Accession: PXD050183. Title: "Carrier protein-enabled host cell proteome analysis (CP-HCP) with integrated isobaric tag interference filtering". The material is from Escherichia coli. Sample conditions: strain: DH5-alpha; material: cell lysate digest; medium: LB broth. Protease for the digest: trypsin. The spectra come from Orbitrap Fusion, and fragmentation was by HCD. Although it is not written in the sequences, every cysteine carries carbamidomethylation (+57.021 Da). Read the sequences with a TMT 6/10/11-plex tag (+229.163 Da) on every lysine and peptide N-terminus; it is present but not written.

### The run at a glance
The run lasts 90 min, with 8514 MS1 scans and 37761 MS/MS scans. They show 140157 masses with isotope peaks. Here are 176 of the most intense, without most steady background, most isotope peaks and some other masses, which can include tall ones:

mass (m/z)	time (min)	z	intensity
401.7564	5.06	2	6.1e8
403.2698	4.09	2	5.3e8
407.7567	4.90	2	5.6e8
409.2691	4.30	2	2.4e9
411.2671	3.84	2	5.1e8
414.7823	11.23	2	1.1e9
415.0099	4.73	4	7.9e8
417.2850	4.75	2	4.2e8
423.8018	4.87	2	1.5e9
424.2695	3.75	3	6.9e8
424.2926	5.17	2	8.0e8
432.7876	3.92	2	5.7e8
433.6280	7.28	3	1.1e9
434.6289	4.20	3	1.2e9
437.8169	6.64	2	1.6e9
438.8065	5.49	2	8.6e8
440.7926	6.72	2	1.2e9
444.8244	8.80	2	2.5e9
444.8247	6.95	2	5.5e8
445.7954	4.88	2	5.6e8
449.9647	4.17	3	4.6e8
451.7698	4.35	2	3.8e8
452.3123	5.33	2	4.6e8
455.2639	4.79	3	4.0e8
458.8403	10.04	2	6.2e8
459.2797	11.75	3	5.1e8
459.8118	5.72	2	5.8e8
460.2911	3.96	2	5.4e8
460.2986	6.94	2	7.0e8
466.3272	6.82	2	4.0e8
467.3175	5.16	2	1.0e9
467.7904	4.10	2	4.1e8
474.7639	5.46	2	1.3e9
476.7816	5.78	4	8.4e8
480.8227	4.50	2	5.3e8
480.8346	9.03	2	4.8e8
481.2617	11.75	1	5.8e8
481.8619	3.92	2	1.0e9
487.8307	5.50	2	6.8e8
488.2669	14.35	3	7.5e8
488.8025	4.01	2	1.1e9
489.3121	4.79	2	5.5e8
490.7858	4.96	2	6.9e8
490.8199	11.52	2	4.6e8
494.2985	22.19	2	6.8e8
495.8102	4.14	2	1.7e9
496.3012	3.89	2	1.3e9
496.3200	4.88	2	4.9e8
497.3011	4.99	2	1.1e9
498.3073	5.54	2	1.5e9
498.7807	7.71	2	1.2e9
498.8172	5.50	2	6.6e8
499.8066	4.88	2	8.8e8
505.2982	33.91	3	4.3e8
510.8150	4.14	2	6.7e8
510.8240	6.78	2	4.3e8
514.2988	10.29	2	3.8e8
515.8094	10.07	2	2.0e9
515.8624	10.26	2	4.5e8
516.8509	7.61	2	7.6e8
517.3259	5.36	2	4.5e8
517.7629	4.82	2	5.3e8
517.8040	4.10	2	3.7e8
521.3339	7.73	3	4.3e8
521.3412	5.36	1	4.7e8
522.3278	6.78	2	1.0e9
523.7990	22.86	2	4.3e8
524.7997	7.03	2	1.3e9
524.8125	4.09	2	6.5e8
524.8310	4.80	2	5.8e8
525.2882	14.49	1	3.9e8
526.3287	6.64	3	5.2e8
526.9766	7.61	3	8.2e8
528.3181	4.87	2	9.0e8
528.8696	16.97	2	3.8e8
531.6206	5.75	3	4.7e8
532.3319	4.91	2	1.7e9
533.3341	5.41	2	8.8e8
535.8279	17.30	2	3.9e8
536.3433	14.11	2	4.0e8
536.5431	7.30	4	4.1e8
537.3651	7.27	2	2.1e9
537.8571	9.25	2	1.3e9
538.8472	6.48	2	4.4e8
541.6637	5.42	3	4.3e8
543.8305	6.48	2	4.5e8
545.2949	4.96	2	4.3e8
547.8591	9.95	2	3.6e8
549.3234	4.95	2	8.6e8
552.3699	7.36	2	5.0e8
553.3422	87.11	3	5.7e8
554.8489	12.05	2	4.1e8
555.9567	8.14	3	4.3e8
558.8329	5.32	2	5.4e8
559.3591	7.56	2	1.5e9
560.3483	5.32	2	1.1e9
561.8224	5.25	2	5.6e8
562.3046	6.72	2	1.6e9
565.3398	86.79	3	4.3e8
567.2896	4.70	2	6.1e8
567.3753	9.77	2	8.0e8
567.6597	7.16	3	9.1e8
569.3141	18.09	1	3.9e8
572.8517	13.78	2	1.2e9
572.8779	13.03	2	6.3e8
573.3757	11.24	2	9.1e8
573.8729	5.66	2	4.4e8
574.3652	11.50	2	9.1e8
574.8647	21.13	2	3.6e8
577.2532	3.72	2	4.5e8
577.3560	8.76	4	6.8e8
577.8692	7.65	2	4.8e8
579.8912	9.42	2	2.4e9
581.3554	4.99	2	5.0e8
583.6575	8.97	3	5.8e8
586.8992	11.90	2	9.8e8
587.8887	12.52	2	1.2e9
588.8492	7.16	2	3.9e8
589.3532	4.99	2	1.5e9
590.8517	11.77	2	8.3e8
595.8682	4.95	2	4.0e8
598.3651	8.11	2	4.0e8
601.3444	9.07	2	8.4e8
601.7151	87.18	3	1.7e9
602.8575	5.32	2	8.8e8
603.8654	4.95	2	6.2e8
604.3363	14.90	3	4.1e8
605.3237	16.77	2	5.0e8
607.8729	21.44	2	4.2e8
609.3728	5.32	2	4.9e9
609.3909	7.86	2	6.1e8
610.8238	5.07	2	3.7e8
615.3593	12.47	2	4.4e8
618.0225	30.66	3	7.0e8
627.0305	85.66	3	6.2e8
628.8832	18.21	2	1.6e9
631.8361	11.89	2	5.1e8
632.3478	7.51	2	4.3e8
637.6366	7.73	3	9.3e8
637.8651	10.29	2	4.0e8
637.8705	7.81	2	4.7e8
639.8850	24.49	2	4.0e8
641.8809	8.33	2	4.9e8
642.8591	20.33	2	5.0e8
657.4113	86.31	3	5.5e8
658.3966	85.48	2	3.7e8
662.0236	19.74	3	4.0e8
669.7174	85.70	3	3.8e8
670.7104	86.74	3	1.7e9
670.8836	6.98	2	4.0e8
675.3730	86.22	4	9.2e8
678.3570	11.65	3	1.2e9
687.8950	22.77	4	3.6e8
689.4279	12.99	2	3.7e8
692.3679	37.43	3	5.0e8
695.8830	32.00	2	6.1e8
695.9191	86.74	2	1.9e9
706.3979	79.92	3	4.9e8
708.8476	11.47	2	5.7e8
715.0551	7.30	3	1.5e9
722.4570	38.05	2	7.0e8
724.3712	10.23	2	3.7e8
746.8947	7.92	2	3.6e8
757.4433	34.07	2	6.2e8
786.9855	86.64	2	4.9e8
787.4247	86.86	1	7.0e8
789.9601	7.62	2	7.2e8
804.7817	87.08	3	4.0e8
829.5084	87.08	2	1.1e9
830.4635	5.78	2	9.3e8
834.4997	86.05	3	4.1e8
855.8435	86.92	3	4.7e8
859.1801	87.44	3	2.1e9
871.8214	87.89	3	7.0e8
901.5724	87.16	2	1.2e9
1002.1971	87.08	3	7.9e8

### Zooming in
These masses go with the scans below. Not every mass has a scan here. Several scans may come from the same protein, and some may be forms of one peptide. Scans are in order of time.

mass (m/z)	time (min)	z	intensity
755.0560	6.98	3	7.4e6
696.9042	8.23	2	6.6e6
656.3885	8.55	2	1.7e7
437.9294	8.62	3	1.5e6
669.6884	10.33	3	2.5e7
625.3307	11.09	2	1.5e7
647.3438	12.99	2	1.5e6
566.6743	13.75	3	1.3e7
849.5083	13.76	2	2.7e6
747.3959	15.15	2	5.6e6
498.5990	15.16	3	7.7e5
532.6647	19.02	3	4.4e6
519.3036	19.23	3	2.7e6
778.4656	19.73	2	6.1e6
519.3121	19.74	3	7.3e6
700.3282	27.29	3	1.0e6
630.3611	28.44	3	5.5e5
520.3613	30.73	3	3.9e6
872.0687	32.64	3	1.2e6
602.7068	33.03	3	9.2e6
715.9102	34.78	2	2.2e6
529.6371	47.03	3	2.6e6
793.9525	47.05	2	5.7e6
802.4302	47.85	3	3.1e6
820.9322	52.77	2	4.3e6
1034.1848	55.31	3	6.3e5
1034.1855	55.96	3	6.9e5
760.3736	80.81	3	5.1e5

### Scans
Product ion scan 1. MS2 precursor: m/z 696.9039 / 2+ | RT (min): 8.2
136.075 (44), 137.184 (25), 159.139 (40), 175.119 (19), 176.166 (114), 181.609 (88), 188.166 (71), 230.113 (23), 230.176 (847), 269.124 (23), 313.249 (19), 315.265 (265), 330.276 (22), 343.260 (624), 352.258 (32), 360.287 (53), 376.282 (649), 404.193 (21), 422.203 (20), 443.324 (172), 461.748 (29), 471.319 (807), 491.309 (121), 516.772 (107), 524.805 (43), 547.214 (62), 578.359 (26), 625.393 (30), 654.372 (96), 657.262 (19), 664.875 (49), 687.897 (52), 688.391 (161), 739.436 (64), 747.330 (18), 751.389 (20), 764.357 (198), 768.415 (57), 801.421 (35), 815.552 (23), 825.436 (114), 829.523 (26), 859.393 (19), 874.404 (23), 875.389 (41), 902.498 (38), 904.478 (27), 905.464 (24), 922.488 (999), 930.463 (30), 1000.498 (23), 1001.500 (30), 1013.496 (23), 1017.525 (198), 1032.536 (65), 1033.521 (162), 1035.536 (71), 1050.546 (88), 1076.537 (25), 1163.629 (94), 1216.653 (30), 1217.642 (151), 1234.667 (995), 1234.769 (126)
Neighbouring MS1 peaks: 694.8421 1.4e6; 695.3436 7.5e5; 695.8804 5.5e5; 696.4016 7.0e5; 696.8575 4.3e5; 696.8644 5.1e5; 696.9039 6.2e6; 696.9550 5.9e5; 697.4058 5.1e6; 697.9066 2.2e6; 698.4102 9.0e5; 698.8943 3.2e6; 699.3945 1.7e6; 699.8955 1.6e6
Best candidate: LQPGNYDK (prob. 99%)
From: Uncharacterized sulfatase YdeN (ydeN, P77318)
Peak annotations: 922.488 -> y6, 471.319 -> b2, 376.282 -> y1, 343.260 -> b1, 315.265 -> a1, 1017.525 -> b7, 443.324 -> a2, 1033.521 -> y7-NH3, 688.391 -> precursor-NH3²⁺, 491.309 -> y2, 825.436 -> y5, 516.772 -> y7-H2O²⁺, 654.372 -> y3, 1050.546 -> y7, 1032.536 -> y7-H2O, 739.436 -> b5, 768.415 -> y4, 687.897 -> precursor-H2O²⁺, 136.075 -> Imm-Y, 902.498 -> b6, 625.393 -> b4, 461.748 -> y6²⁺, 904.478 -> y6-H2O, 905.464 -> y6-NH3, 1000.498 -> b7-NH3, 269.124 -> internal PGN, 751.389 -> y4-NH3

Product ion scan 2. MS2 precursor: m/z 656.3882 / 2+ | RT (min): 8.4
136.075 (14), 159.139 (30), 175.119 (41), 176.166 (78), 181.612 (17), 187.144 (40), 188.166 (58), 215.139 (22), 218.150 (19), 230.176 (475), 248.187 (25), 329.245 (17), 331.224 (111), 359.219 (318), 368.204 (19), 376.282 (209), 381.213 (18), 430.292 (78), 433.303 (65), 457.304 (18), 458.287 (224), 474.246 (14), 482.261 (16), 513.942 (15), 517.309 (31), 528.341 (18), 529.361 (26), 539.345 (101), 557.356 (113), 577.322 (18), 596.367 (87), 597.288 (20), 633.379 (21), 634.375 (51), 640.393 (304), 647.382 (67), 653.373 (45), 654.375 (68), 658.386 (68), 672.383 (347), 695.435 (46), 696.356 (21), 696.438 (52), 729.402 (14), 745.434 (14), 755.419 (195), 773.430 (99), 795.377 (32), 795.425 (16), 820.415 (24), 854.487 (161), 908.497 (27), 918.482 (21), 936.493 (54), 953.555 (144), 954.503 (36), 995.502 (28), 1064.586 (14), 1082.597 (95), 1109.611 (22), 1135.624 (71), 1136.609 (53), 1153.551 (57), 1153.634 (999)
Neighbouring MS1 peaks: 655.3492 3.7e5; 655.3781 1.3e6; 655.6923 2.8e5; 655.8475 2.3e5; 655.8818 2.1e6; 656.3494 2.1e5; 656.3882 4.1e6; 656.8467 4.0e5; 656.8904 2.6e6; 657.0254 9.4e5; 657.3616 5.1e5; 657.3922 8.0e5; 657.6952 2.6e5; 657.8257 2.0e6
Best candidate: EVVDTYK (prob. 99%)
From: Uncharacterized sulfatase YdeN (ydeN, P77318)
Peak annotations: 672.383 -> b4, 359.219 -> b1, 640.393 -> y3, 458.287 -> b2, 376.282 -> y1, 755.419 -> y4, 854.487 -> y5, 953.555 -> y6, 557.356 -> b3, 331.224 -> a1, 539.345 -> y2, 773.430 -> b5, 430.292 -> a2, 654.375 -> b4-H2O, 647.382 -> precursor-H2O²⁺, 936.493 -> b6, 908.497 -> a6, 529.361 -> a3, 918.482 -> b6-H2O, 136.075 -> Imm-Y, 745.434 -> a5

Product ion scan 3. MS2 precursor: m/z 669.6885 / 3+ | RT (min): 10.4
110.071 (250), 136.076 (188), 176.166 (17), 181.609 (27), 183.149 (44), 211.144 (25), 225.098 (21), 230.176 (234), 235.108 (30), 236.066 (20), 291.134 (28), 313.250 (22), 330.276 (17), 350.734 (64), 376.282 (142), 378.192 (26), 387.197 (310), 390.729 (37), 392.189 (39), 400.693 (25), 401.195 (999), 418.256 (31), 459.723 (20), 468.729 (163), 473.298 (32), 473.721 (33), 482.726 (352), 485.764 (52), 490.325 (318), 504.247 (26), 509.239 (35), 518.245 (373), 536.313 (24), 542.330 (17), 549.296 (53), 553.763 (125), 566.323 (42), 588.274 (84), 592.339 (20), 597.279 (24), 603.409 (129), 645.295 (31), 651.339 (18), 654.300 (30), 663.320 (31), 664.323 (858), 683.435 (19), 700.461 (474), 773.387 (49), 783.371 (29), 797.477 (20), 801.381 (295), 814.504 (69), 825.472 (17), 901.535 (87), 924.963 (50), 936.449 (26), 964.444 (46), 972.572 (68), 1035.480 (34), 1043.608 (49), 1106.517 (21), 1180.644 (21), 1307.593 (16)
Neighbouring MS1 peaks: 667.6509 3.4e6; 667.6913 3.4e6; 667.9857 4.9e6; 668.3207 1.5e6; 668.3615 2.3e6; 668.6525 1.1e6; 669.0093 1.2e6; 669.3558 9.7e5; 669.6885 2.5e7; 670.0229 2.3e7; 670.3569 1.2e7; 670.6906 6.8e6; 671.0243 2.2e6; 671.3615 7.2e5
Best candidate: STMDHYAASNPLNK (prob. 99%)
From: Cytochrome bd-I ubiquinol oxidase subunit 2 (cydB, P0ABK4)
Peak annotations: 401.195 -> b5²⁺, 664.323 -> b4, 700.461 -> y4, 518.245 -> b7²⁺, 482.726 -> b6²⁺, 490.325 -> y2, 801.381 -> b5, 110.071 -> Imm-H, 136.076 -> Imm-Y, 376.282 -> y1, 603.409 -> y3, 553.763 -> b8²⁺, 901.535 -> y6, 588.274 -> b9-H2O²⁺, 814.504 -> y5, 972.572 -> y7, 350.734 -> y4²⁺, 549.296 -> b3, 1043.608 -> y8, 773.387 -> a5, 964.444 -> b6, 183.149 -> internal PL-CO, 392.189 -> b5-H2O²⁺, 509.239 -> b7-H2O²⁺, 1035.480 -> b7, 473.721 -> b6-H2O²⁺, 473.298 -> y2-NH3, 645.295 -> b10-H2O²⁺, 418.256 -> b2, 654.300 -> b10²⁺, 235.108 -> internal YA, 783.371 -> b5-H2O, 936.449 -> a6, 211.144 -> internal PL, 597.279 -> b9²⁺, 1106.517 -> b8, 797.477 -> y5-NH3, 683.435 -> y4-NH3, 1307.593 -> b10

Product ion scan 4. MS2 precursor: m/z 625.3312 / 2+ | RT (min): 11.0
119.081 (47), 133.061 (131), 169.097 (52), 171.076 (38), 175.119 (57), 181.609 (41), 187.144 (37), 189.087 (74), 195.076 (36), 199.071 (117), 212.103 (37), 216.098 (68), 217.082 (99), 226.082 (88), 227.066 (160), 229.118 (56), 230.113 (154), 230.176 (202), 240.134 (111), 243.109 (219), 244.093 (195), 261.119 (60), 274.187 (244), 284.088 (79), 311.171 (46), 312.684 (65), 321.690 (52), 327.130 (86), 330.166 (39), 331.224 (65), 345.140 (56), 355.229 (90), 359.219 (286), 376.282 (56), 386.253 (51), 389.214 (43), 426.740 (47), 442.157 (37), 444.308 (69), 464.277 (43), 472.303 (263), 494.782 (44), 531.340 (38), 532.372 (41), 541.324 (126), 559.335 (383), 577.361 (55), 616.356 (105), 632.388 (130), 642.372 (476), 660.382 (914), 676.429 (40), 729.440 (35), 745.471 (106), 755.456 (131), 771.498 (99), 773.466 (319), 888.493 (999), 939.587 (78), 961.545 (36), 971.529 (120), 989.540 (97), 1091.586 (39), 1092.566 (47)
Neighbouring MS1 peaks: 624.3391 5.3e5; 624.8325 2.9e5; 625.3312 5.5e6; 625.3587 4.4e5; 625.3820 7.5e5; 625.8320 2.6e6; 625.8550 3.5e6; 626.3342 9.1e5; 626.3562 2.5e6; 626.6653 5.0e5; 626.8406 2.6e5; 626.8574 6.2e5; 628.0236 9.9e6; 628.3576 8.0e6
Best candidate: ELSTLDTQN (prob. 99%)
From: Bacterial non-heme ferritin (ftnA, P0A9A0)
Peak annotations: 888.493 -> b6, 660.382 -> b4, 642.372 -> b4-H2O, 559.335 -> b3, 773.466 -> b5, 359.219 -> b1, 472.303 -> b2, 243.109 -> y2-H2O, 244.093 -> y2-NH3, 230.113 -> internal TQ, 133.061 -> y1, 755.456 -> b5-H2O, 632.388 -> a4, 541.324 -> b3-H2O, 971.529 -> b7-H2O, 199.071 -> internal DT-H2O, 745.471 -> a5, 217.082 -> internal DT, 989.540 -> b7, 189.087 -> internal ST, 444.308 -> a2, 331.224 -> a1, 261.119 -> y2, 229.118 -> internal LD, 345.140 -> y3-NH3, 330.166 -> internal TLD, 171.076 -> internal ST-H2O, 531.340 -> a3, 212.103 -> internal TQ-H2O, 961.545 -> a7

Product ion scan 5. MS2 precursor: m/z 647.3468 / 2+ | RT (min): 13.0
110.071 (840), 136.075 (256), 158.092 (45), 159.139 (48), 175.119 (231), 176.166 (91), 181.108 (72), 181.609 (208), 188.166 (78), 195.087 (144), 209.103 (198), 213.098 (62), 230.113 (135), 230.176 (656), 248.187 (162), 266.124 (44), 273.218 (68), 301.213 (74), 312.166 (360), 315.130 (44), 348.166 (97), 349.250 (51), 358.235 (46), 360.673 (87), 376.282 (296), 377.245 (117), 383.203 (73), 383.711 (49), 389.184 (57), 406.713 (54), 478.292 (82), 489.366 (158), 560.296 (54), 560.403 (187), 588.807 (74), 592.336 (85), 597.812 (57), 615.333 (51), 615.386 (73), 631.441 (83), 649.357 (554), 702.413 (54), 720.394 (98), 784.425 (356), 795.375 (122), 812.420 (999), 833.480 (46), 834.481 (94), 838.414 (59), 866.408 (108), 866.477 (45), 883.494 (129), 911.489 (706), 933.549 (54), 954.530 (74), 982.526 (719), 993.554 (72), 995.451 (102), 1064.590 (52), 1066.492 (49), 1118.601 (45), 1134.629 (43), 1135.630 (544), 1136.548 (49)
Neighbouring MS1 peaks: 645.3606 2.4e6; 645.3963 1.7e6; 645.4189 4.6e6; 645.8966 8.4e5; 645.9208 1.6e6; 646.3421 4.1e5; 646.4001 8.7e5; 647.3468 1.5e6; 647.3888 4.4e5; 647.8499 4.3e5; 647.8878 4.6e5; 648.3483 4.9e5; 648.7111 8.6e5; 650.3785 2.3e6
Best candidate: FTNGYVAHGV (prob. 99%)
From: Uncharacterized sulfatase YdeN (ydeN, P77318)
Peak annotations: 812.420 -> b5, 110.071 -> Imm-H, 982.526 -> b7, 911.489 -> b6, 649.357 -> b4, 312.166 -> y3, 784.425 -> a5, 136.075 -> Imm-Y, 209.103 -> internal AH, 195.087 -> internal HG, 883.494 -> a6, 377.245 -> b1, 592.336 -> b3, 478.292 -> b2, 954.530 -> a7, 588.807 -> b9²⁺, 383.203 -> y4, 181.108 -> internal AH-CO, 560.296 -> b8²⁺, 349.250 -> a1, 266.124 -> internal AHG

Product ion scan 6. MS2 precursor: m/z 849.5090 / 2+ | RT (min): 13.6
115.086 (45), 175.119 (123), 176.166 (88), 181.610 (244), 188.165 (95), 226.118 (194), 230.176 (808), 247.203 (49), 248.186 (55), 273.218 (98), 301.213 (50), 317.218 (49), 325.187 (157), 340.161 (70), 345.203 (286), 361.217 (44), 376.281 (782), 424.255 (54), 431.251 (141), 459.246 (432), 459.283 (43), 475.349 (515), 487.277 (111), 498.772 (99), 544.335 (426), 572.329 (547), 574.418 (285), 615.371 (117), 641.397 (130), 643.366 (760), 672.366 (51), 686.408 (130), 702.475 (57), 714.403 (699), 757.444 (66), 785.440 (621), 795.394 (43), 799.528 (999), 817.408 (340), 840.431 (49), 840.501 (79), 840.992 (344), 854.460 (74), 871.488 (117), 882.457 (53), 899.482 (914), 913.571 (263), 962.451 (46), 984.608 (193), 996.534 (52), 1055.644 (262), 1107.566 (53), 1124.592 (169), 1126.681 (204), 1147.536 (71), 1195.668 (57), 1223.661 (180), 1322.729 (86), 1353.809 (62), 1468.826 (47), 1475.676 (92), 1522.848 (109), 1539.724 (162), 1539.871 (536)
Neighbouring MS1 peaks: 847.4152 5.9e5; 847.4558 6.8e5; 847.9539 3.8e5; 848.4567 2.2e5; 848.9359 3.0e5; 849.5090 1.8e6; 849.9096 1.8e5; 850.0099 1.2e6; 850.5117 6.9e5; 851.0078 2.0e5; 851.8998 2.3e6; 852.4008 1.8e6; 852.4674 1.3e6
Best candidate: DNLAAANPQVVK (prob. 99%)
From: Uncharacterized sulfatase YdeN (ydeN, P77318)
Peak annotations: 799.528 -> y5, 899.482 -> b7, 376.281 -> y1, 643.366 -> b4, 714.403 -> b5, 785.440 -> b6, 572.329 -> b3, 475.349 -> y2, 459.246 -> b2, 544.335 -> a3, 840.992 -> precursor-NH3²⁺, 345.203 -> b1, 574.418 -> y3, 913.571 -> y6, 1055.644 -> y8, 1126.681 -> y9, 226.118 -> internal PQ, 984.608 -> y7, 1223.661 -> b10, 1124.592 -> b9, 325.187 -> internal PQV, 431.251 -> a2, 686.408 -> a5, 871.488 -> a7, 615.371 -> a4, 1322.729 -> b11, 840.501 -> precursor-H2O²⁺, 340.161 -> internal NPQ, 757.444 -> a6, 1353.809 -> y11, 1195.668 -> a10, 702.475 -> y4, 424.255 -> internal PQVV, 882.457 -> b7-NH3, 1107.566 -> b9-NH3, 996.534 -> b8

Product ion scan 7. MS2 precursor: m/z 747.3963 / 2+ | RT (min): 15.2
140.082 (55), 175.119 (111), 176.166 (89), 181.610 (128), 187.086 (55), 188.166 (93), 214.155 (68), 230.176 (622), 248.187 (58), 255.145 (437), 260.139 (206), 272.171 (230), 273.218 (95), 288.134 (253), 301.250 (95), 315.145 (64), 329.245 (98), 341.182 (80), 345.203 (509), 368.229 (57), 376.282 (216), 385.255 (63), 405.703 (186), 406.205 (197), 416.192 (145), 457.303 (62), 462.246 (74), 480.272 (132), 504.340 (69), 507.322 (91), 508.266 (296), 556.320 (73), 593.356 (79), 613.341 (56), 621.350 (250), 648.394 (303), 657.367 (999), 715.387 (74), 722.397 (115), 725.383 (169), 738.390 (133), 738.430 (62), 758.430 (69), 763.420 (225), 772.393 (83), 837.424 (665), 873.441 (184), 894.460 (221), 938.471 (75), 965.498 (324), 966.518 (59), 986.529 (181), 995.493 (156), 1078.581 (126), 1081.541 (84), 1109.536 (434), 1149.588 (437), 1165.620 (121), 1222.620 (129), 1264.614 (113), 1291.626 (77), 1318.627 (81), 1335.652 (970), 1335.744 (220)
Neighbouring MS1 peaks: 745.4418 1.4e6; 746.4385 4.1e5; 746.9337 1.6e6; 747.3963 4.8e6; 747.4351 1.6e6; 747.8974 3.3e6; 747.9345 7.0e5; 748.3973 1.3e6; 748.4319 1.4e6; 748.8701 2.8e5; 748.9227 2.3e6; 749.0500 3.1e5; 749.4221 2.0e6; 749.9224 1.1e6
Best candidate: DYLTDTGNLPR (prob. 99%)
From: Bacterial non-heme ferritin (ftnA, P0A9A0)
Peak annotations: 657.367 -> y6, 837.424 -> b5, 345.203 -> b1, 255.145 -> y2-NH3, 1149.588 -> y10, 1109.536 -> b8, 508.266 -> b2, 621.350 -> b3, 272.171 -> y2, 873.441 -> y8, 986.529 -> y9, 995.493 -> b7, 738.390 -> precursor-H2O²⁺, 480.272 -> a2, 1222.620 -> b9, 722.397 -> b4, 175.119 -> y1, 1081.541 -> a8, 772.393 -> y7, 593.356 -> a3, 938.471 -> b6, 556.320 -> y5, 385.255 -> y3, 368.229 -> y3-NH3

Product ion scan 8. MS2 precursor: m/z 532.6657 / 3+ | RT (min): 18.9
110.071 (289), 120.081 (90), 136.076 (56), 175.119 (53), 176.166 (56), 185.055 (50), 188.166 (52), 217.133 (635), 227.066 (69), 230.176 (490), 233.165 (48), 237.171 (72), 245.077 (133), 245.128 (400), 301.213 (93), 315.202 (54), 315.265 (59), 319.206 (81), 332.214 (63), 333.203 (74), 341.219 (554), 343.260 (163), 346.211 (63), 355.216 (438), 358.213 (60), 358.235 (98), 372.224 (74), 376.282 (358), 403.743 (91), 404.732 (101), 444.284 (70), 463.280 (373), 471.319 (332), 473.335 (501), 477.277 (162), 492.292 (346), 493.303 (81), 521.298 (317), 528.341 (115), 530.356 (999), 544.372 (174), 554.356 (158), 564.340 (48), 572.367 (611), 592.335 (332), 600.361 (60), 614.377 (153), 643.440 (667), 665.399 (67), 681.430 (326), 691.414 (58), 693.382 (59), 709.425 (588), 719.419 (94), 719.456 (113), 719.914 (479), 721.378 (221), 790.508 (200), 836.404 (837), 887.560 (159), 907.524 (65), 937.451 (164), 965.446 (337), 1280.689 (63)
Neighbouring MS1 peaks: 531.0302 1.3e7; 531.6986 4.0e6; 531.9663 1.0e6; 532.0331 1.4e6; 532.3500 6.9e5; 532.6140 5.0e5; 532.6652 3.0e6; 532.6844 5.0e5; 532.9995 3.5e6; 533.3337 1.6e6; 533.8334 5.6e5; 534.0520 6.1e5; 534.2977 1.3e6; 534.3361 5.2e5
Best candidate: LQTHPFLGPK (prob. 99%)
From: Ribosomal RNA small subunit methyltransferase A (rsmA, Q8XA14)
Peak annotations: 530.356 -> y3, 643.440 -> y4, 572.367 -> b3, 709.425 -> b4, 473.335 -> y2, 355.216 -> b4²⁺, 376.282 -> y1, 471.319 -> b2, 681.430 -> a4, 110.071 -> Imm-H, 790.508 -> y5, 544.372 -> a3, 343.260 -> b1, 477.277 -> b6²⁺, 887.560 -> y6, 554.356 -> b3-H2O, 403.743 -> b5²⁺, 120.081 -> Imm-F, 237.171 -> y2²⁺, 444.284 -> y6²⁺, 346.211 -> b4-H2O²⁺, 315.265 -> a1, 691.414 -> b4-H2O

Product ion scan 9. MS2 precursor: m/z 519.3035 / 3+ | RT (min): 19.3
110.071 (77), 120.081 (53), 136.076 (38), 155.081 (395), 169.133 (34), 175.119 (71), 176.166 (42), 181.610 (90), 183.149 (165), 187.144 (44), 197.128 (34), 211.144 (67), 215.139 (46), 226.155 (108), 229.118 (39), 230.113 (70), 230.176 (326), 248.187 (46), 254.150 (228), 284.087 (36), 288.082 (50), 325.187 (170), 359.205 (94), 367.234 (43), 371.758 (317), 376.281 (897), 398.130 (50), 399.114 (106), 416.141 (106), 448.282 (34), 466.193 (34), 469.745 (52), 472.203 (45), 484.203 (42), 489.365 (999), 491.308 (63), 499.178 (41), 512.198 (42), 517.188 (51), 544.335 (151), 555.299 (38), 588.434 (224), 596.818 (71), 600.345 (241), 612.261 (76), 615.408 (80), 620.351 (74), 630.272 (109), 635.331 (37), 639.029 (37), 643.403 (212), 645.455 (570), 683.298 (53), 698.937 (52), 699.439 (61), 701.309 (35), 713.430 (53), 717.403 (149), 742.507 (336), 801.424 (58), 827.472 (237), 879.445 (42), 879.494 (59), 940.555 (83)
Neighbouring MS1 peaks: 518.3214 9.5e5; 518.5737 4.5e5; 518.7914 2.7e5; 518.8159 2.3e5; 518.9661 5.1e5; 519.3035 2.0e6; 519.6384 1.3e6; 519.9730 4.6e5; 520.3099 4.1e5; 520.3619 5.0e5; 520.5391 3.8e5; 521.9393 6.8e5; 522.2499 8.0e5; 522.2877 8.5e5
Best candidate: ISNVPVPEDK (prob. 90%)
From: Uncharacterized sulfatase YdeN (ydeN, P77318)
Peak annotations: 376.281 -> y1, 643.403 -> b4, 544.335 -> b3, 717.403 -> y4, 359.205 -> y4²⁺, 615.408 -> a4, 620.351 -> y3, 491.308 -> y2

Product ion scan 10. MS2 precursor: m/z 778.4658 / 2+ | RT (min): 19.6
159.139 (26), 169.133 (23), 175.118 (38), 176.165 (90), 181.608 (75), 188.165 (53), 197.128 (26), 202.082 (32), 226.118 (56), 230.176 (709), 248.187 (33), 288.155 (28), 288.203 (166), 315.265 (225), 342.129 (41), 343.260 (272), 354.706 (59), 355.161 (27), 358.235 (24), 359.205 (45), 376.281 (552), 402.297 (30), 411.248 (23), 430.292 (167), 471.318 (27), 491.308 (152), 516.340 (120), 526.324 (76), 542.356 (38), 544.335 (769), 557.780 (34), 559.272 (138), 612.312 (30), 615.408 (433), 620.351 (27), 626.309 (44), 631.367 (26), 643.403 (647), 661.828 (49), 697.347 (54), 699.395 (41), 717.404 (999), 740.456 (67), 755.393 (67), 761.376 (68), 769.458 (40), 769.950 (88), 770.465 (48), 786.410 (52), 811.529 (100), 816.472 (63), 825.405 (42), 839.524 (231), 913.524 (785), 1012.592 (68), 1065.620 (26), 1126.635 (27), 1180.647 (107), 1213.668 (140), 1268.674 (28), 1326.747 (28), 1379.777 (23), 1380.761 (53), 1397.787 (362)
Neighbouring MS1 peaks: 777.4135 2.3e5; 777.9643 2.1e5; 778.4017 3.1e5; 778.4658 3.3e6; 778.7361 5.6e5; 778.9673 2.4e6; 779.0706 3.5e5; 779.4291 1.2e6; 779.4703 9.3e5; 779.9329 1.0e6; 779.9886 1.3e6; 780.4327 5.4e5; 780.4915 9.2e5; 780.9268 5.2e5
The same neutral mass as scan 9, at another charge and at about the same time. The peaks in common include that scan's b3, b4, y1, y2, y3 and y4.
Best candidate: ISNVPVPEDK (prob. 99%)
From: Uncharacterized sulfatase YdeN (ydeN, P77318)
Peak annotations: 717.404 -> y4, 913.524 -> y6, 544.335 -> b3, 643.403 -> b4, 376.281 -> y1, 615.408 -> a4, 343.260 -> b1, 839.524 -> b6, 315.265 -> a1, 430.292 -> b2, 491.308 -> y2, 1213.668 -> y9, 516.340 -> a3, 1180.647 -> b9, 811.529 -> a6, 769.950 -> precursor-NH3²⁺, 526.324 -> b3-H2O, 1012.592 -> y7, 740.456 -> b5, 816.472 -> y5, 699.395 -> y4-H2O, 769.458 -> precursor-H2O²⁺, 202.082 -> internal SN, 402.297 -> a2, 620.351 -> y3, 1126.635 -> y8, 197.128 -> internal VP, 1065.620 -> b8, 169.133 -> internal VP-CO

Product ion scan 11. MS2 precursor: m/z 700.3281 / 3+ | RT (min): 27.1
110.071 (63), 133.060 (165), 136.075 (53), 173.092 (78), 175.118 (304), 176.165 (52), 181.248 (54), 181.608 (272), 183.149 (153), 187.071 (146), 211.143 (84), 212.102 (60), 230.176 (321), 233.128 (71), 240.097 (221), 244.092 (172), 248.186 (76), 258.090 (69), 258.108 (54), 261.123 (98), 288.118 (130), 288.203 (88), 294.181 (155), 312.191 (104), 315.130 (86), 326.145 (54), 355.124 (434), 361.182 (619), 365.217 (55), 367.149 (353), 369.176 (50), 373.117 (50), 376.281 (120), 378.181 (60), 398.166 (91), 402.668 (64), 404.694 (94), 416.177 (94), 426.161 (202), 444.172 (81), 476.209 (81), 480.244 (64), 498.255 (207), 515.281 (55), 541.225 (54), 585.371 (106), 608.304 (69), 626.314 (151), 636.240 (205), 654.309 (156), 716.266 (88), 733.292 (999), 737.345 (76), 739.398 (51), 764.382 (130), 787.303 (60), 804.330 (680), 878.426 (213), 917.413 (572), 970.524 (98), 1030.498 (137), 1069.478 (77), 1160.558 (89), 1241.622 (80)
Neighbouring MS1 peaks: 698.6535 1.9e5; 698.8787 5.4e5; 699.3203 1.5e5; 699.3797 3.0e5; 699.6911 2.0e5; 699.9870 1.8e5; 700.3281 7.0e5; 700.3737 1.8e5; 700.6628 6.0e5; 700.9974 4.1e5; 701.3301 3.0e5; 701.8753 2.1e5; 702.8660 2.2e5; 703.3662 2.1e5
Best candidate: no confident match

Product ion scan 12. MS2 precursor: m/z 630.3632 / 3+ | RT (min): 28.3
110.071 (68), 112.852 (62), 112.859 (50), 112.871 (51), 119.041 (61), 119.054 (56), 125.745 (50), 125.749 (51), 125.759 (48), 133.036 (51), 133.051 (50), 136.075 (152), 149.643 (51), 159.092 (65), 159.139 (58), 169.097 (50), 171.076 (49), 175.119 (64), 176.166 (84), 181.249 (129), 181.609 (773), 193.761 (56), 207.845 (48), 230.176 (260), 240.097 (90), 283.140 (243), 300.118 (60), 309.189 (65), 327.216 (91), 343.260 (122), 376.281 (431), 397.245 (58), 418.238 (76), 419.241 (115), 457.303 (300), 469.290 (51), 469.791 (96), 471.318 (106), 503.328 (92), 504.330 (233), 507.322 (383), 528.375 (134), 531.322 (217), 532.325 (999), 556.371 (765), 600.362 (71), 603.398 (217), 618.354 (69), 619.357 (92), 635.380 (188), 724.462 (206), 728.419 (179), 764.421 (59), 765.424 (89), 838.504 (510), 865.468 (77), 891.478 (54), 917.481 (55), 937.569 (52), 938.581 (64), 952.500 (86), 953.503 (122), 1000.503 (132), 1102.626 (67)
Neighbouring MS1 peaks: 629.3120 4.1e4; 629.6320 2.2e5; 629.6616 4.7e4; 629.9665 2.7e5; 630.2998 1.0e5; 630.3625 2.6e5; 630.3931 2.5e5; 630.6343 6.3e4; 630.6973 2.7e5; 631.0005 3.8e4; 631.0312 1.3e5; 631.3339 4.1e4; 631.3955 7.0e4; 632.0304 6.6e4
Best candidate: LNVPANVSTEQMK (prob. 99%)
From: Thiol:disulfide interchange protein DsbG (dsbG, P58320)
Peak annotations: 556.371 -> b3, 838.504 -> b6, 376.281 -> y1, 507.322 -> y2, 457.303 -> b2, 724.462 -> b5, 635.380 -> y3, 528.375 -> a3, 343.260 -> b1, 952.500 -> y6, 865.468 -> y5, 618.354 -> y3-NH3, 764.421 -> y4, 937.569 -> b7

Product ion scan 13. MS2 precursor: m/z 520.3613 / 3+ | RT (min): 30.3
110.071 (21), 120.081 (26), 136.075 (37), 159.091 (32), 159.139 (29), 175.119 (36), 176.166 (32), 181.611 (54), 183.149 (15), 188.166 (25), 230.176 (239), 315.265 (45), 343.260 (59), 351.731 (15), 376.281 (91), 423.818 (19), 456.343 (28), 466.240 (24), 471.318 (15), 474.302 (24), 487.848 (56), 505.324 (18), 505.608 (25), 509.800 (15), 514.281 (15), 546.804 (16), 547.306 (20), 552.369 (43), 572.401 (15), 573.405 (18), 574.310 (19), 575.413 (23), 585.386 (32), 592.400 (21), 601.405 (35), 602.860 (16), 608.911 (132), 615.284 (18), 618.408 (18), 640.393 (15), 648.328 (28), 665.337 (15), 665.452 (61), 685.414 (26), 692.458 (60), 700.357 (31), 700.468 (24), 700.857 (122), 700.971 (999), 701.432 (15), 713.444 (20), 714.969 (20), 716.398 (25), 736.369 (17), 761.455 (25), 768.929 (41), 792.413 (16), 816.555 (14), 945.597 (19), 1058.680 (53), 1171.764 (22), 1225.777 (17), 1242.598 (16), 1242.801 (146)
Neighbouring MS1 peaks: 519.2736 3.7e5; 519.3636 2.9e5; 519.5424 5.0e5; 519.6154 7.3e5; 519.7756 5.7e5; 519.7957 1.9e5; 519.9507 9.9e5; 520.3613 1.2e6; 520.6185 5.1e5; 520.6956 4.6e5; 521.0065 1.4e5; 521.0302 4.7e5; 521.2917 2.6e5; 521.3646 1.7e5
Best candidate: ILEQLKK (prob. 98%)
From: Uncharacterized sulfatase YdeN (ydeN, P77318)
Peak annotations: 608.911 -> y6²⁺, 376.281 -> y1, 343.260 -> b1, 487.848 -> y4²⁺, 315.265 -> a1, 552.369 -> y5²⁺, 585.386 -> b3, 456.343 -> b2, 592.400 -> b6²⁺, 713.444 -> b4, 423.818 -> y3²⁺

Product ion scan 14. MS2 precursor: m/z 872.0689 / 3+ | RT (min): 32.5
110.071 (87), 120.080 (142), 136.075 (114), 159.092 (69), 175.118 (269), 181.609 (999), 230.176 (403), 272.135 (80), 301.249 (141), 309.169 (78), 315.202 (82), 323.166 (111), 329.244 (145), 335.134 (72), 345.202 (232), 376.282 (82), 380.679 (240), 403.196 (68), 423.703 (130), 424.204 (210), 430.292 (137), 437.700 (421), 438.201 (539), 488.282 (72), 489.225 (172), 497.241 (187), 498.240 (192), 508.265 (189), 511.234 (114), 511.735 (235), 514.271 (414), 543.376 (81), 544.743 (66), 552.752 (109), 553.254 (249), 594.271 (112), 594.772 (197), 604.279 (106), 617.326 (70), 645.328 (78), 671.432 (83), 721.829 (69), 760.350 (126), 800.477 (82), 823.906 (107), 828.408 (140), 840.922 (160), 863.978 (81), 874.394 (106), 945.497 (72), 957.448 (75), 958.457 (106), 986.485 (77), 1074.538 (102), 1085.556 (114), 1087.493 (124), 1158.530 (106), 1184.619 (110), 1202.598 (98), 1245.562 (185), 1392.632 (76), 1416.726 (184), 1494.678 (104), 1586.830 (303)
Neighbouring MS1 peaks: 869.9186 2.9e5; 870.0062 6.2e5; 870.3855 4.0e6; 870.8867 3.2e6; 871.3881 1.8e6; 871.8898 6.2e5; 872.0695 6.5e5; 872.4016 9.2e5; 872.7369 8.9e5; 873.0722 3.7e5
Best candidate: DYHDNFTTFSAEEWQPQNR (prob. 99%)
From: Uncharacterized sulfatase YdeN (ydeN, P77318)
Peak annotations: 437.700 -> b5²⁺, 514.271 -> y4, 175.118 -> y1, 553.254 -> b7-NH3²⁺, 380.679 -> b4²⁺, 345.202 -> b1, 508.265 -> b2, 497.241 -> y4-NH3, 120.080 -> Imm-F, 828.408 -> y6, 760.350 -> b4, 136.075 -> Imm-Y, 511.234 -> b6²⁺, 323.166 -> b3²⁺, 552.752 -> b7-H2O²⁺, 874.394 -> b5, 110.071 -> Imm-H, 272.135 -> y2-NH3, 645.328 -> b3, 957.448 -> y7, 617.326 -> a3, 159.092 -> Imm-W

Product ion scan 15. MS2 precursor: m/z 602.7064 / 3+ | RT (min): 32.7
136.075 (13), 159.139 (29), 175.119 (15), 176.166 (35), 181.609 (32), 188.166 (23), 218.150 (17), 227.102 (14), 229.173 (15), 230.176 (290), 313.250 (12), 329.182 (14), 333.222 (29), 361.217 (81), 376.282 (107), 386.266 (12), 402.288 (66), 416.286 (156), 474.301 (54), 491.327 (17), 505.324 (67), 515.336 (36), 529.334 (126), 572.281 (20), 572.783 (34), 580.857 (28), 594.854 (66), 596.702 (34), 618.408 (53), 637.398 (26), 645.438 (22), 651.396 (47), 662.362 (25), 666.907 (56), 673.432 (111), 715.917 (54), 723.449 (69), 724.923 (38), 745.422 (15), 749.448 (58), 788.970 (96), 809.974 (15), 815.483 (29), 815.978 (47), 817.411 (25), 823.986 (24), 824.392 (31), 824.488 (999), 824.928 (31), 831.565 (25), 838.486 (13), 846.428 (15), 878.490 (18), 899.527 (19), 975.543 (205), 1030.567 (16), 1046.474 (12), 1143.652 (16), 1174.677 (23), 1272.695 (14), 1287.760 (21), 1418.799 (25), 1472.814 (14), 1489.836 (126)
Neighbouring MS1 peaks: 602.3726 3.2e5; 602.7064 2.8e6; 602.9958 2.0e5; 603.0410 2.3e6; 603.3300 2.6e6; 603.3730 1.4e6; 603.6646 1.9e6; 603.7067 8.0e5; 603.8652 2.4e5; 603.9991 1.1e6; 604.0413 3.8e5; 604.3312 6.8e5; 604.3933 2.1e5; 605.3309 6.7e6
Best candidate: MLKPEMIEK (prob. 99%)
From: Bacterial non-heme ferritin (ftnA, P0A9A0)
Peak annotations: 975.543 -> y6, 416.286 -> b3²⁺, 529.334 -> b5²⁺, 376.282 -> y1, 361.217 -> b1, 723.449 -> y8²⁺, 505.324 -> y2, 594.854 -> b6²⁺, 749.448 -> y4, 666.907 -> y7²⁺, 474.301 -> b2, 715.917 -> b8²⁺, 618.408 -> y3, 651.396 -> b7²⁺, 596.702 -> precursor-H2O³⁺, 333.222 -> a1, 831.565 -> b3, 878.490 -> y5

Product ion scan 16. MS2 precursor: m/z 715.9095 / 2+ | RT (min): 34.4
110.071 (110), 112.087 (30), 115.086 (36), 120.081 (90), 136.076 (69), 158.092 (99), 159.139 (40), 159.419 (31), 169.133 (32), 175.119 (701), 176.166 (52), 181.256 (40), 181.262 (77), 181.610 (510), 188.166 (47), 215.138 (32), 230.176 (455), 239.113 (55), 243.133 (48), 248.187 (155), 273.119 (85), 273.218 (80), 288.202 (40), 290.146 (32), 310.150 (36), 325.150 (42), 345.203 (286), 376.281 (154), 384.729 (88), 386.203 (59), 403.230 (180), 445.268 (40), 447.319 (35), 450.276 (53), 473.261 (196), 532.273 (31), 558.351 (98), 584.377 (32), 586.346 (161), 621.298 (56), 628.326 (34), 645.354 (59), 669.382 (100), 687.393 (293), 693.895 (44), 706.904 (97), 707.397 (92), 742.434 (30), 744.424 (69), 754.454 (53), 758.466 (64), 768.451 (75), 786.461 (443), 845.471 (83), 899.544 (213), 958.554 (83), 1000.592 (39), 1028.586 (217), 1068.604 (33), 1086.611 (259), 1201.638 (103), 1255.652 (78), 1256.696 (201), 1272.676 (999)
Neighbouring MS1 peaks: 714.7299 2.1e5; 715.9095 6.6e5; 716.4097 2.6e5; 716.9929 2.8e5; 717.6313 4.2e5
Best candidate: DQLTVIELDR (prob. 99%)
From: Ribosomal RNA small subunit methyltransferase A (rsmA, Q8XA14)
Peak annotations: 175.119 -> y1, 786.461 -> b5, 687.393 -> b4, 345.203 -> b1, 1086.611 -> y9, 1028.586 -> b7, 899.544 -> b6, 1256.696 -> b9, 473.261 -> b2, 403.230 -> y3, 586.346 -> b3, 669.382 -> b4-H2O, 158.092 -> y1-NH3, 558.351 -> a3, 706.904 -> precursor-H2O²⁺, 707.397 -> precursor-NH3²⁺, 273.119 -> y2-NH3, 958.554 -> y8, 845.471 -> y7, 768.451 -> b5-H2O, 744.424 -> y6, 758.466 -> a5, 645.354 -> y5, 386.203 -> y3-NH3, 243.133 -> internal IE, 445.268 -> a2, 1000.592 -> a7, 628.326 -> y5-NH3, 1068.604 -> y9-H2O, 290.146 -> y2, 215.138 -> internal LT, 532.273 -> y4, 112.087 -> Imm-R-NH3

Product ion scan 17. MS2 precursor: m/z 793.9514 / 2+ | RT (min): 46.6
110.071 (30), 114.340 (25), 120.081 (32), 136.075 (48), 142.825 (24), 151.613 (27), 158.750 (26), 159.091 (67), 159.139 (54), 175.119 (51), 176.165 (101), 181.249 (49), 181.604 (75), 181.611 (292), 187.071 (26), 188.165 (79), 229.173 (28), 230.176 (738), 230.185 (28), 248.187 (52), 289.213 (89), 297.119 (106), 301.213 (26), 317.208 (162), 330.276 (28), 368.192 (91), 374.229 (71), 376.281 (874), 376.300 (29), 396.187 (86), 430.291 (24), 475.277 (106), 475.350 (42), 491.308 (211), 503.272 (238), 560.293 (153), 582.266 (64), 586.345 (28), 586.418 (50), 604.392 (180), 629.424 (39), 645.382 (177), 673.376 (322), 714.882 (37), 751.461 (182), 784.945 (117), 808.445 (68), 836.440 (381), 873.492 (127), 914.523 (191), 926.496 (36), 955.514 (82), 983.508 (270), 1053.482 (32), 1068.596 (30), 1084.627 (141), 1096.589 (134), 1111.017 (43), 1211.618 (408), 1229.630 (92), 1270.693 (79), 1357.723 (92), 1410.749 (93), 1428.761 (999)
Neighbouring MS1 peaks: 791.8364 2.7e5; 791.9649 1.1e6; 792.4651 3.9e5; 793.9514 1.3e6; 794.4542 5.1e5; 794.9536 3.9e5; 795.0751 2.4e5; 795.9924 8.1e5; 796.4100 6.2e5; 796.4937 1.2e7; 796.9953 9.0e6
Best candidate: SGEGLYFIDK (prob. 99%)
From: Bacterial non-heme ferritin (ftnA, P0A9A0)
Peak annotations: 376.281 -> y1, 1211.618 -> b9, 836.440 -> b6, 673.376 -> b5, 983.508 -> b7, 503.272 -> b3, 491.308 -> y2, 914.523 -> y5, 751.461 -> y4, 604.392 -> y3, 645.382 -> a5, 317.208 -> b1, 560.293 -> b4, 1084.627 -> y7, 1096.589 -> b8, 784.945 -> precursor-H2O²⁺, 475.277 -> a3, 289.213 -> a1, 955.514 -> a7, 1270.693 -> y9, 374.229 -> b2, 808.445 -> a6, 136.075 -> Imm-Y, 120.081 -> Imm-F, 1068.596 -> a8, 187.071 -> internal GE

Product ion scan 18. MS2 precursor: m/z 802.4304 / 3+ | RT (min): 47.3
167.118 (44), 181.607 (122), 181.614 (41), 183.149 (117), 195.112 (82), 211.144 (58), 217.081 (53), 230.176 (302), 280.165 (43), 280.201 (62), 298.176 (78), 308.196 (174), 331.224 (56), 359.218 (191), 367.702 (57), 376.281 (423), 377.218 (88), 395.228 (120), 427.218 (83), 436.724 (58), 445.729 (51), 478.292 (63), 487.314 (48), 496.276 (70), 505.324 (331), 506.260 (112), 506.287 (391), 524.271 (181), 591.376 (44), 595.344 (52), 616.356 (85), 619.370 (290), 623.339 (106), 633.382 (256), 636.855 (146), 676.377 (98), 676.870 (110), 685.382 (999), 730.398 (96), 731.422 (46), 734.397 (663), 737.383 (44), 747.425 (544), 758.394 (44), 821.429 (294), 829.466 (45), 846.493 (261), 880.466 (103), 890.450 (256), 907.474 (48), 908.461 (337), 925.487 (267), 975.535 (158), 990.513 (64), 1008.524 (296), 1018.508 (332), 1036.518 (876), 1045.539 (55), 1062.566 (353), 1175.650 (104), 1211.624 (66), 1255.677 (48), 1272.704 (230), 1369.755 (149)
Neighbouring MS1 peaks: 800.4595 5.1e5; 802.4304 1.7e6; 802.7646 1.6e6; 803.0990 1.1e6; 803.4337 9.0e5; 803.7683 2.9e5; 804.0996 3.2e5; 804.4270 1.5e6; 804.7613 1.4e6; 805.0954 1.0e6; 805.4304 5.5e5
Best candidate: EFIDSSQPPLSEVNQEK (prob. 99%)
From: Uncharacterized sulfatase YdeN (ydeN, P77318)
Peak annotations: 685.382 -> y10²⁺, 1036.518 -> b7, 734.397 -> b4, 747.425 -> y4, 376.281 -> y1, 506.287 -> b2, 1062.566 -> y7, 908.461 -> b6, 1018.508 -> b7-H2O, 505.324 -> y2, 1008.524 -> a7, 821.429 -> b5, 619.370 -> b3, 846.493 -> y5, 890.450 -> b6-H2O, 633.382 -> y3, 1272.704 -> y9, 359.218 -> b1, 524.271 -> internal PPLSE, 308.196 -> internal PPL, 975.535 -> y6, 1369.755 -> y10, 636.855 -> y9²⁺, 395.228 -> internal PPLS, 183.149 -> internal PL-CO, 676.870 -> y10-NH3²⁺, 623.339 -> internal PPLSEV, 1175.650 -> y8, 880.466 -> a6, 676.377 -> y10-H2O²⁺, 730.398 -> y4-NH3, 616.356 -> y3-NH3, 427.218 -> internal PLSE, 195.112 -> internal PP, 298.176 -> internal PLS, 478.292 -> a2, 211.144 -> internal PL, 331.224 -> a1, 1045.539 -> y7-NH3, 217.081 -> internal SE, 487.314 -> y2-H2O, 1255.677 -> y9-NH3, 829.466 -> y5-NH3, 591.376 -> a3, 167.118 -> internal PP-CO, 280.165 -> internal PLS-H2O

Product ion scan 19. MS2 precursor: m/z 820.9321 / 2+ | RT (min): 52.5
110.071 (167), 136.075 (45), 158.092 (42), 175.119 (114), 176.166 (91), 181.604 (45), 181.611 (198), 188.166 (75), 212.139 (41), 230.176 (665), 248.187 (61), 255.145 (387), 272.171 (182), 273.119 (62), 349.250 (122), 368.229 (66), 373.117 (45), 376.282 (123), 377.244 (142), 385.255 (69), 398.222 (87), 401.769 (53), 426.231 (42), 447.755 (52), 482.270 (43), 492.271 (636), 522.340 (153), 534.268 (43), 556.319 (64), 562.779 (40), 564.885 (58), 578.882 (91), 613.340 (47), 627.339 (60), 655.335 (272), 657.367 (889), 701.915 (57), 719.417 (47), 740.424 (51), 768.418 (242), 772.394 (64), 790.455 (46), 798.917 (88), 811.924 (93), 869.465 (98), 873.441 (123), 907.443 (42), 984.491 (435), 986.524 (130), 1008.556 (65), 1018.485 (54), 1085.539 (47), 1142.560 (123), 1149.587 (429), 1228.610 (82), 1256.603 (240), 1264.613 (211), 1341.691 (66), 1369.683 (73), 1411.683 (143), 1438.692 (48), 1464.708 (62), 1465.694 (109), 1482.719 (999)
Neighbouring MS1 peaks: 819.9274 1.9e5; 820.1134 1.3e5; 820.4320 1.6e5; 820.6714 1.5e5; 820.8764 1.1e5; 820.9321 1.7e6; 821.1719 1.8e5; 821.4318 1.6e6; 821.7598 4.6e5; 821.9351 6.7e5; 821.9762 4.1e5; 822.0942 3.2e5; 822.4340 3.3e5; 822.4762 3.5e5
Relative to scan 7, this peptide measures about 147.07 Da heavier. The peaks in common include that scan's y2, y3, y5, y6, y7, y8, y9 and y10. Moved by the same mass: that scan's b1 to 492.271 (b2 here), b2 to 655.335 (b3 here), b3 to 768.418 (b4 here), b4 to 869.465 (b5 here), b5 to 984.491 (b6 here).
Best candidate: FDYLTDTGNLPR (prob. 99%)
From: Bacterial non-heme ferritin (ftnA, P0A9A0)
Peak annotations: 657.367 -> y6, 492.271 -> b2, 984.491 -> b6, 1149.587 -> y10, 255.145 -> y2-NH3, 655.335 -> b3, 768.418 -> b4, 1256.603 -> b9, 1264.613 -> y11, 272.171 -> y2, 377.244 -> b1, 986.524 -> y9, 873.441 -> y8, 1142.560 -> b8, 349.250 -> a1, 175.119 -> y1, 869.465 -> b5, 811.924 -> precursor-H2O²⁺, 1228.610 -> a9, 1369.683 -> b10, 385.255 -> y3, 1341.691 -> a10, 368.229 -> y3-NH3, 772.394 -> y7, 556.319 -> y5, 273.119 -> internal TGN, 627.339 -> a3, 1085.539 -> b7, 136.075 -> Imm-Y, 482.270 -> y4-NH3, 158.092 -> y1-NH3

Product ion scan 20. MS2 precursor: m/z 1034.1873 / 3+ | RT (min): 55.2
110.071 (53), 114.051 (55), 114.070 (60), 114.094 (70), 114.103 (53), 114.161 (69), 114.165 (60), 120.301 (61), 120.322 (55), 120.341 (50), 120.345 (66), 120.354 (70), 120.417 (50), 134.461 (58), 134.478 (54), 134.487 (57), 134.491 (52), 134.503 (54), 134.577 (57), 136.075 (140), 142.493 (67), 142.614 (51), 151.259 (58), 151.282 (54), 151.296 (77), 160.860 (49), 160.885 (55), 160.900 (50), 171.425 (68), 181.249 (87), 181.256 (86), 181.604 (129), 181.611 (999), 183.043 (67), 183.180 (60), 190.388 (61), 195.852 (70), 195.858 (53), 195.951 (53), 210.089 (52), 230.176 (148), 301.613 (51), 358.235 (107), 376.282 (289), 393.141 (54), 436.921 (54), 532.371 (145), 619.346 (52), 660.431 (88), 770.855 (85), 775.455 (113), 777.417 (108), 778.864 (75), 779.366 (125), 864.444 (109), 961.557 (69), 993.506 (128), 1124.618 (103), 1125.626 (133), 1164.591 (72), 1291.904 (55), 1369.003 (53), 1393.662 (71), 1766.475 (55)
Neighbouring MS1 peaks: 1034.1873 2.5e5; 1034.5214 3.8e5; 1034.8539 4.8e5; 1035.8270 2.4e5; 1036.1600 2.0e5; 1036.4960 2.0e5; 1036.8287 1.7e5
Best candidate: QFNTGSQTADNYYASVYSVDQGVK (prob. 99%)
From: Uncharacterized sulfatase YdeN (ydeN, P77318)
Peak annotations: 376.282 -> y1, 532.371 -> y3, 136.075 -> Imm-Y, 1125.626 -> y8 M+1, 775.455 -> y5, 864.444 -> b6, 777.417 -> b5, 358.235 -> b1, 1124.618 -> y8, 660.431 -> y4, 1164.591 -> b9, 1393.662 -> b11, 961.557 -> y7, 393.141 -> internal DNY, 619.346 -> b3

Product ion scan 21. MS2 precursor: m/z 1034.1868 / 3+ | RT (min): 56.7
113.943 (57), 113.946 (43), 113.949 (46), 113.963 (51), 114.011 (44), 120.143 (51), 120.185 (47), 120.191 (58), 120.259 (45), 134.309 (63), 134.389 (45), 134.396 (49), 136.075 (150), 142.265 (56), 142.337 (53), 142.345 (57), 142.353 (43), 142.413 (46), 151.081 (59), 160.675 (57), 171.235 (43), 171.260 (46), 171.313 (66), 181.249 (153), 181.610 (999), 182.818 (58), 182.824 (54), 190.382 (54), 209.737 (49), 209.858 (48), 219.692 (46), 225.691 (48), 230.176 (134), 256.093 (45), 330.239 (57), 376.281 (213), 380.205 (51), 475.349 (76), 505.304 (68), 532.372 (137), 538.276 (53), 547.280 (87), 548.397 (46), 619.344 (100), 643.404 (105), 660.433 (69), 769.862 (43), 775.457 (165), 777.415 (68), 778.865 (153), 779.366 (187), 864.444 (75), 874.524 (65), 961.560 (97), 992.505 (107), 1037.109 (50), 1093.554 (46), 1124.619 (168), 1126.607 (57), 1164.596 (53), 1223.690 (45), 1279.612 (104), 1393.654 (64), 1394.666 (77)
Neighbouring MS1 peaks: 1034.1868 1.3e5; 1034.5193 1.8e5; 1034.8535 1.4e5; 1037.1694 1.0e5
Same precursor as scan 20, but 2 min later. Recurring here: scan 20's b9, b11, y1, y3, y4, y5, y7 and y8.
Best candidate: QFNTGSQTADNYYASVYSVDQGVK (prob. 99%)
From: Uncharacterized sulfatase YdeN (ydeN, P77318)
Peak annotations: 376.281 -> y1, 1124.619 -> y8, 775.457 -> y5, 136.075 -> Imm-Y, 532.372 -> y3, 992.505 -> b7, 643.404 -> y4-NH3, 1279.612 -> b10, 619.344 -> b3, 961.560 -> y7, 1394.666 -> b11 M+1, 475.349 -> y2, 864.444 -> b6, 660.433 -> y4, 777.415 -> b5, 505.304 -> b2, 874.524 -> y6, 1393.654 -> b11, 330.239 -> a1, 1164.596 -> b9, 1093.554 -> b8, 1223.690 -> y9

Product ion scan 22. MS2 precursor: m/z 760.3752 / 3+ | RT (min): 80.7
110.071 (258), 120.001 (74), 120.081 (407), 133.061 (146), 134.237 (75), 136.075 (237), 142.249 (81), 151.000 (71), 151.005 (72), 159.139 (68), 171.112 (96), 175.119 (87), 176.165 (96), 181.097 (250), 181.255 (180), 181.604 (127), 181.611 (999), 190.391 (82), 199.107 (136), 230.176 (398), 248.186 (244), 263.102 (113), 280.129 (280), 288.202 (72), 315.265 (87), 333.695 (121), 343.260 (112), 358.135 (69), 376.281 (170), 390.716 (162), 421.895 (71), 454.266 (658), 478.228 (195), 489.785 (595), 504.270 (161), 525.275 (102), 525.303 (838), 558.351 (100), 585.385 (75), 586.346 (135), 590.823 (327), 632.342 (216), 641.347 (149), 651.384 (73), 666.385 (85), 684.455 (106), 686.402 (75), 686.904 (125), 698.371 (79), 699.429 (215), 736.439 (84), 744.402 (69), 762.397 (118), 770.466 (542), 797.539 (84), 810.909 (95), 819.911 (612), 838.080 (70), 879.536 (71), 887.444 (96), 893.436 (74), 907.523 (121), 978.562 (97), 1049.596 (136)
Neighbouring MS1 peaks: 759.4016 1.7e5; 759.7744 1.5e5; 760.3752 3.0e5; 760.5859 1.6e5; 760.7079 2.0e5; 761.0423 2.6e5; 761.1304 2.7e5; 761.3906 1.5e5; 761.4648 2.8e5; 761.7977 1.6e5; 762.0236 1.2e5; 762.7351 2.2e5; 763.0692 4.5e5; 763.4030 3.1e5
Best candidate: INELAHAAMTNQDYPTFN (prob. 99%)
From: Bacterial non-heme ferritin (ftnA, P0A9A0)
Peak annotations: 525.303 -> b8²⁺, 454.266 -> b6²⁺, 819.911 -> b13²⁺, 489.785 -> b7²⁺, 770.466 -> b5, 120.081 -> Imm-F, 590.823 -> b9²⁺, 280.129 -> y2, 110.071 -> Imm-H, 181.097 -> internal PT-H2O, 136.075 -> Imm-Y, 632.342 -> b10-H2O²⁺, 699.429 -> b4, 478.228 -> y4, 641.347 -> b10²⁺, 133.061 -> y1, 199.107 -> internal PT, 1049.596 -> b8, 586.346 -> b3, 907.523 -> b6, 762.397 -> b12²⁺, 263.102 -> y2-NH3, 343.260 -> b1, 558.351 -> a3, 978.562 -> b7, 171.112 -> internal PT-CO, 810.909 -> b13-H2O²⁺, 315.265 -> a1, 698.371 -> b11²⁺, 358.135 -> internal NQD

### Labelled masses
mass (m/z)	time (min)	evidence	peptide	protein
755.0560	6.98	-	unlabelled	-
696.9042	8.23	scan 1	LQPGNYDK	ydeN
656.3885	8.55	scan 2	EVVDTYK	ydeN
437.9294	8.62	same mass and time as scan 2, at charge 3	EVVDTYK	ydeN
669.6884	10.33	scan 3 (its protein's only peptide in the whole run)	STMDHYAASNPLNK	cydB (rests on one peptide)
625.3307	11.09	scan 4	ELSTLDTQN	ftnA
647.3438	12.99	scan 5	FTNGYVAHGV	ydeN
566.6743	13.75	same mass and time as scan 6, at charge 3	DNLAAANPQVVK	ydeN
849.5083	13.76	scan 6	DNLAAANPQVVK	ydeN
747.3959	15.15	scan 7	DYLTDTGNLPR	ftnA
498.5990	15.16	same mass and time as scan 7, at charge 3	DYLTDTGNLPR	ftnA
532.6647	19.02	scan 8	LQTHPFLGPK	rsmA
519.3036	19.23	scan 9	ISNVPVPEDK	ydeN
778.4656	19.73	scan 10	ISNVPVPEDK	ydeN
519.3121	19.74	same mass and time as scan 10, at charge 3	ISNVPVPEDK	ydeN
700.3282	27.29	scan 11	unlabelled	-
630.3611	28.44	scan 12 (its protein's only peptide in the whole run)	LNVPANVSTEQMK	dsbG (rests on one peptide)
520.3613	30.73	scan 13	ILEQLKK	ydeN
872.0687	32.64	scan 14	DYHDNFTTFSAEEWQPQNR	ydeN
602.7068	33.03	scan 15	MLKPEMIEK	ftnA
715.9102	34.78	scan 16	DQLTVIELDR	rsmA
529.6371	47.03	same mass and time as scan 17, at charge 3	SGEGLYFIDK	ftnA
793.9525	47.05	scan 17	SGEGLYFIDK	ftnA
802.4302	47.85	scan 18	EFIDSSQPPLSEVNQEK	ydeN
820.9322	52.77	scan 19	FDYLTDTGNLPR	ftnA
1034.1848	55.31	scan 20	QFNTGSQTADNYYASVYSVDQGVK	ydeN
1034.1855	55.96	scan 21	QFNTGSQTADNYYASVYSVDQGVK	ydeN
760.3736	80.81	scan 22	INELAHAAMTNQDYPTFN	ftnA

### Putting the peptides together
- Scans 1, 2, 5, 6, 9, 10, 13, 14, 18, 20 and 21: 9 peptides of Uncharacterized sulfatase YdeN (ydeN, P77318). These scans cover residues 89-95, 122-131, 189-198, 202-220, 300-323, 325-331, 384-391, 513-524 and 532-548 of its 560 residues.
- Scans 4, 7, 15, 17, 19 and 22: 6 peptides of Bacterial non-heme ferritin (ftnA, P0A9A0). These scans cover residues 1-9, 58-69, 101-118 and 147-165 of its 165 residues.
- Scans 8 and 16: 2 peptides of Ribosomal RNA small subunit methyltransferase A (rsmA, Q8XA14). These scans cover residues 60-69 and 75-84 of its 273 residues.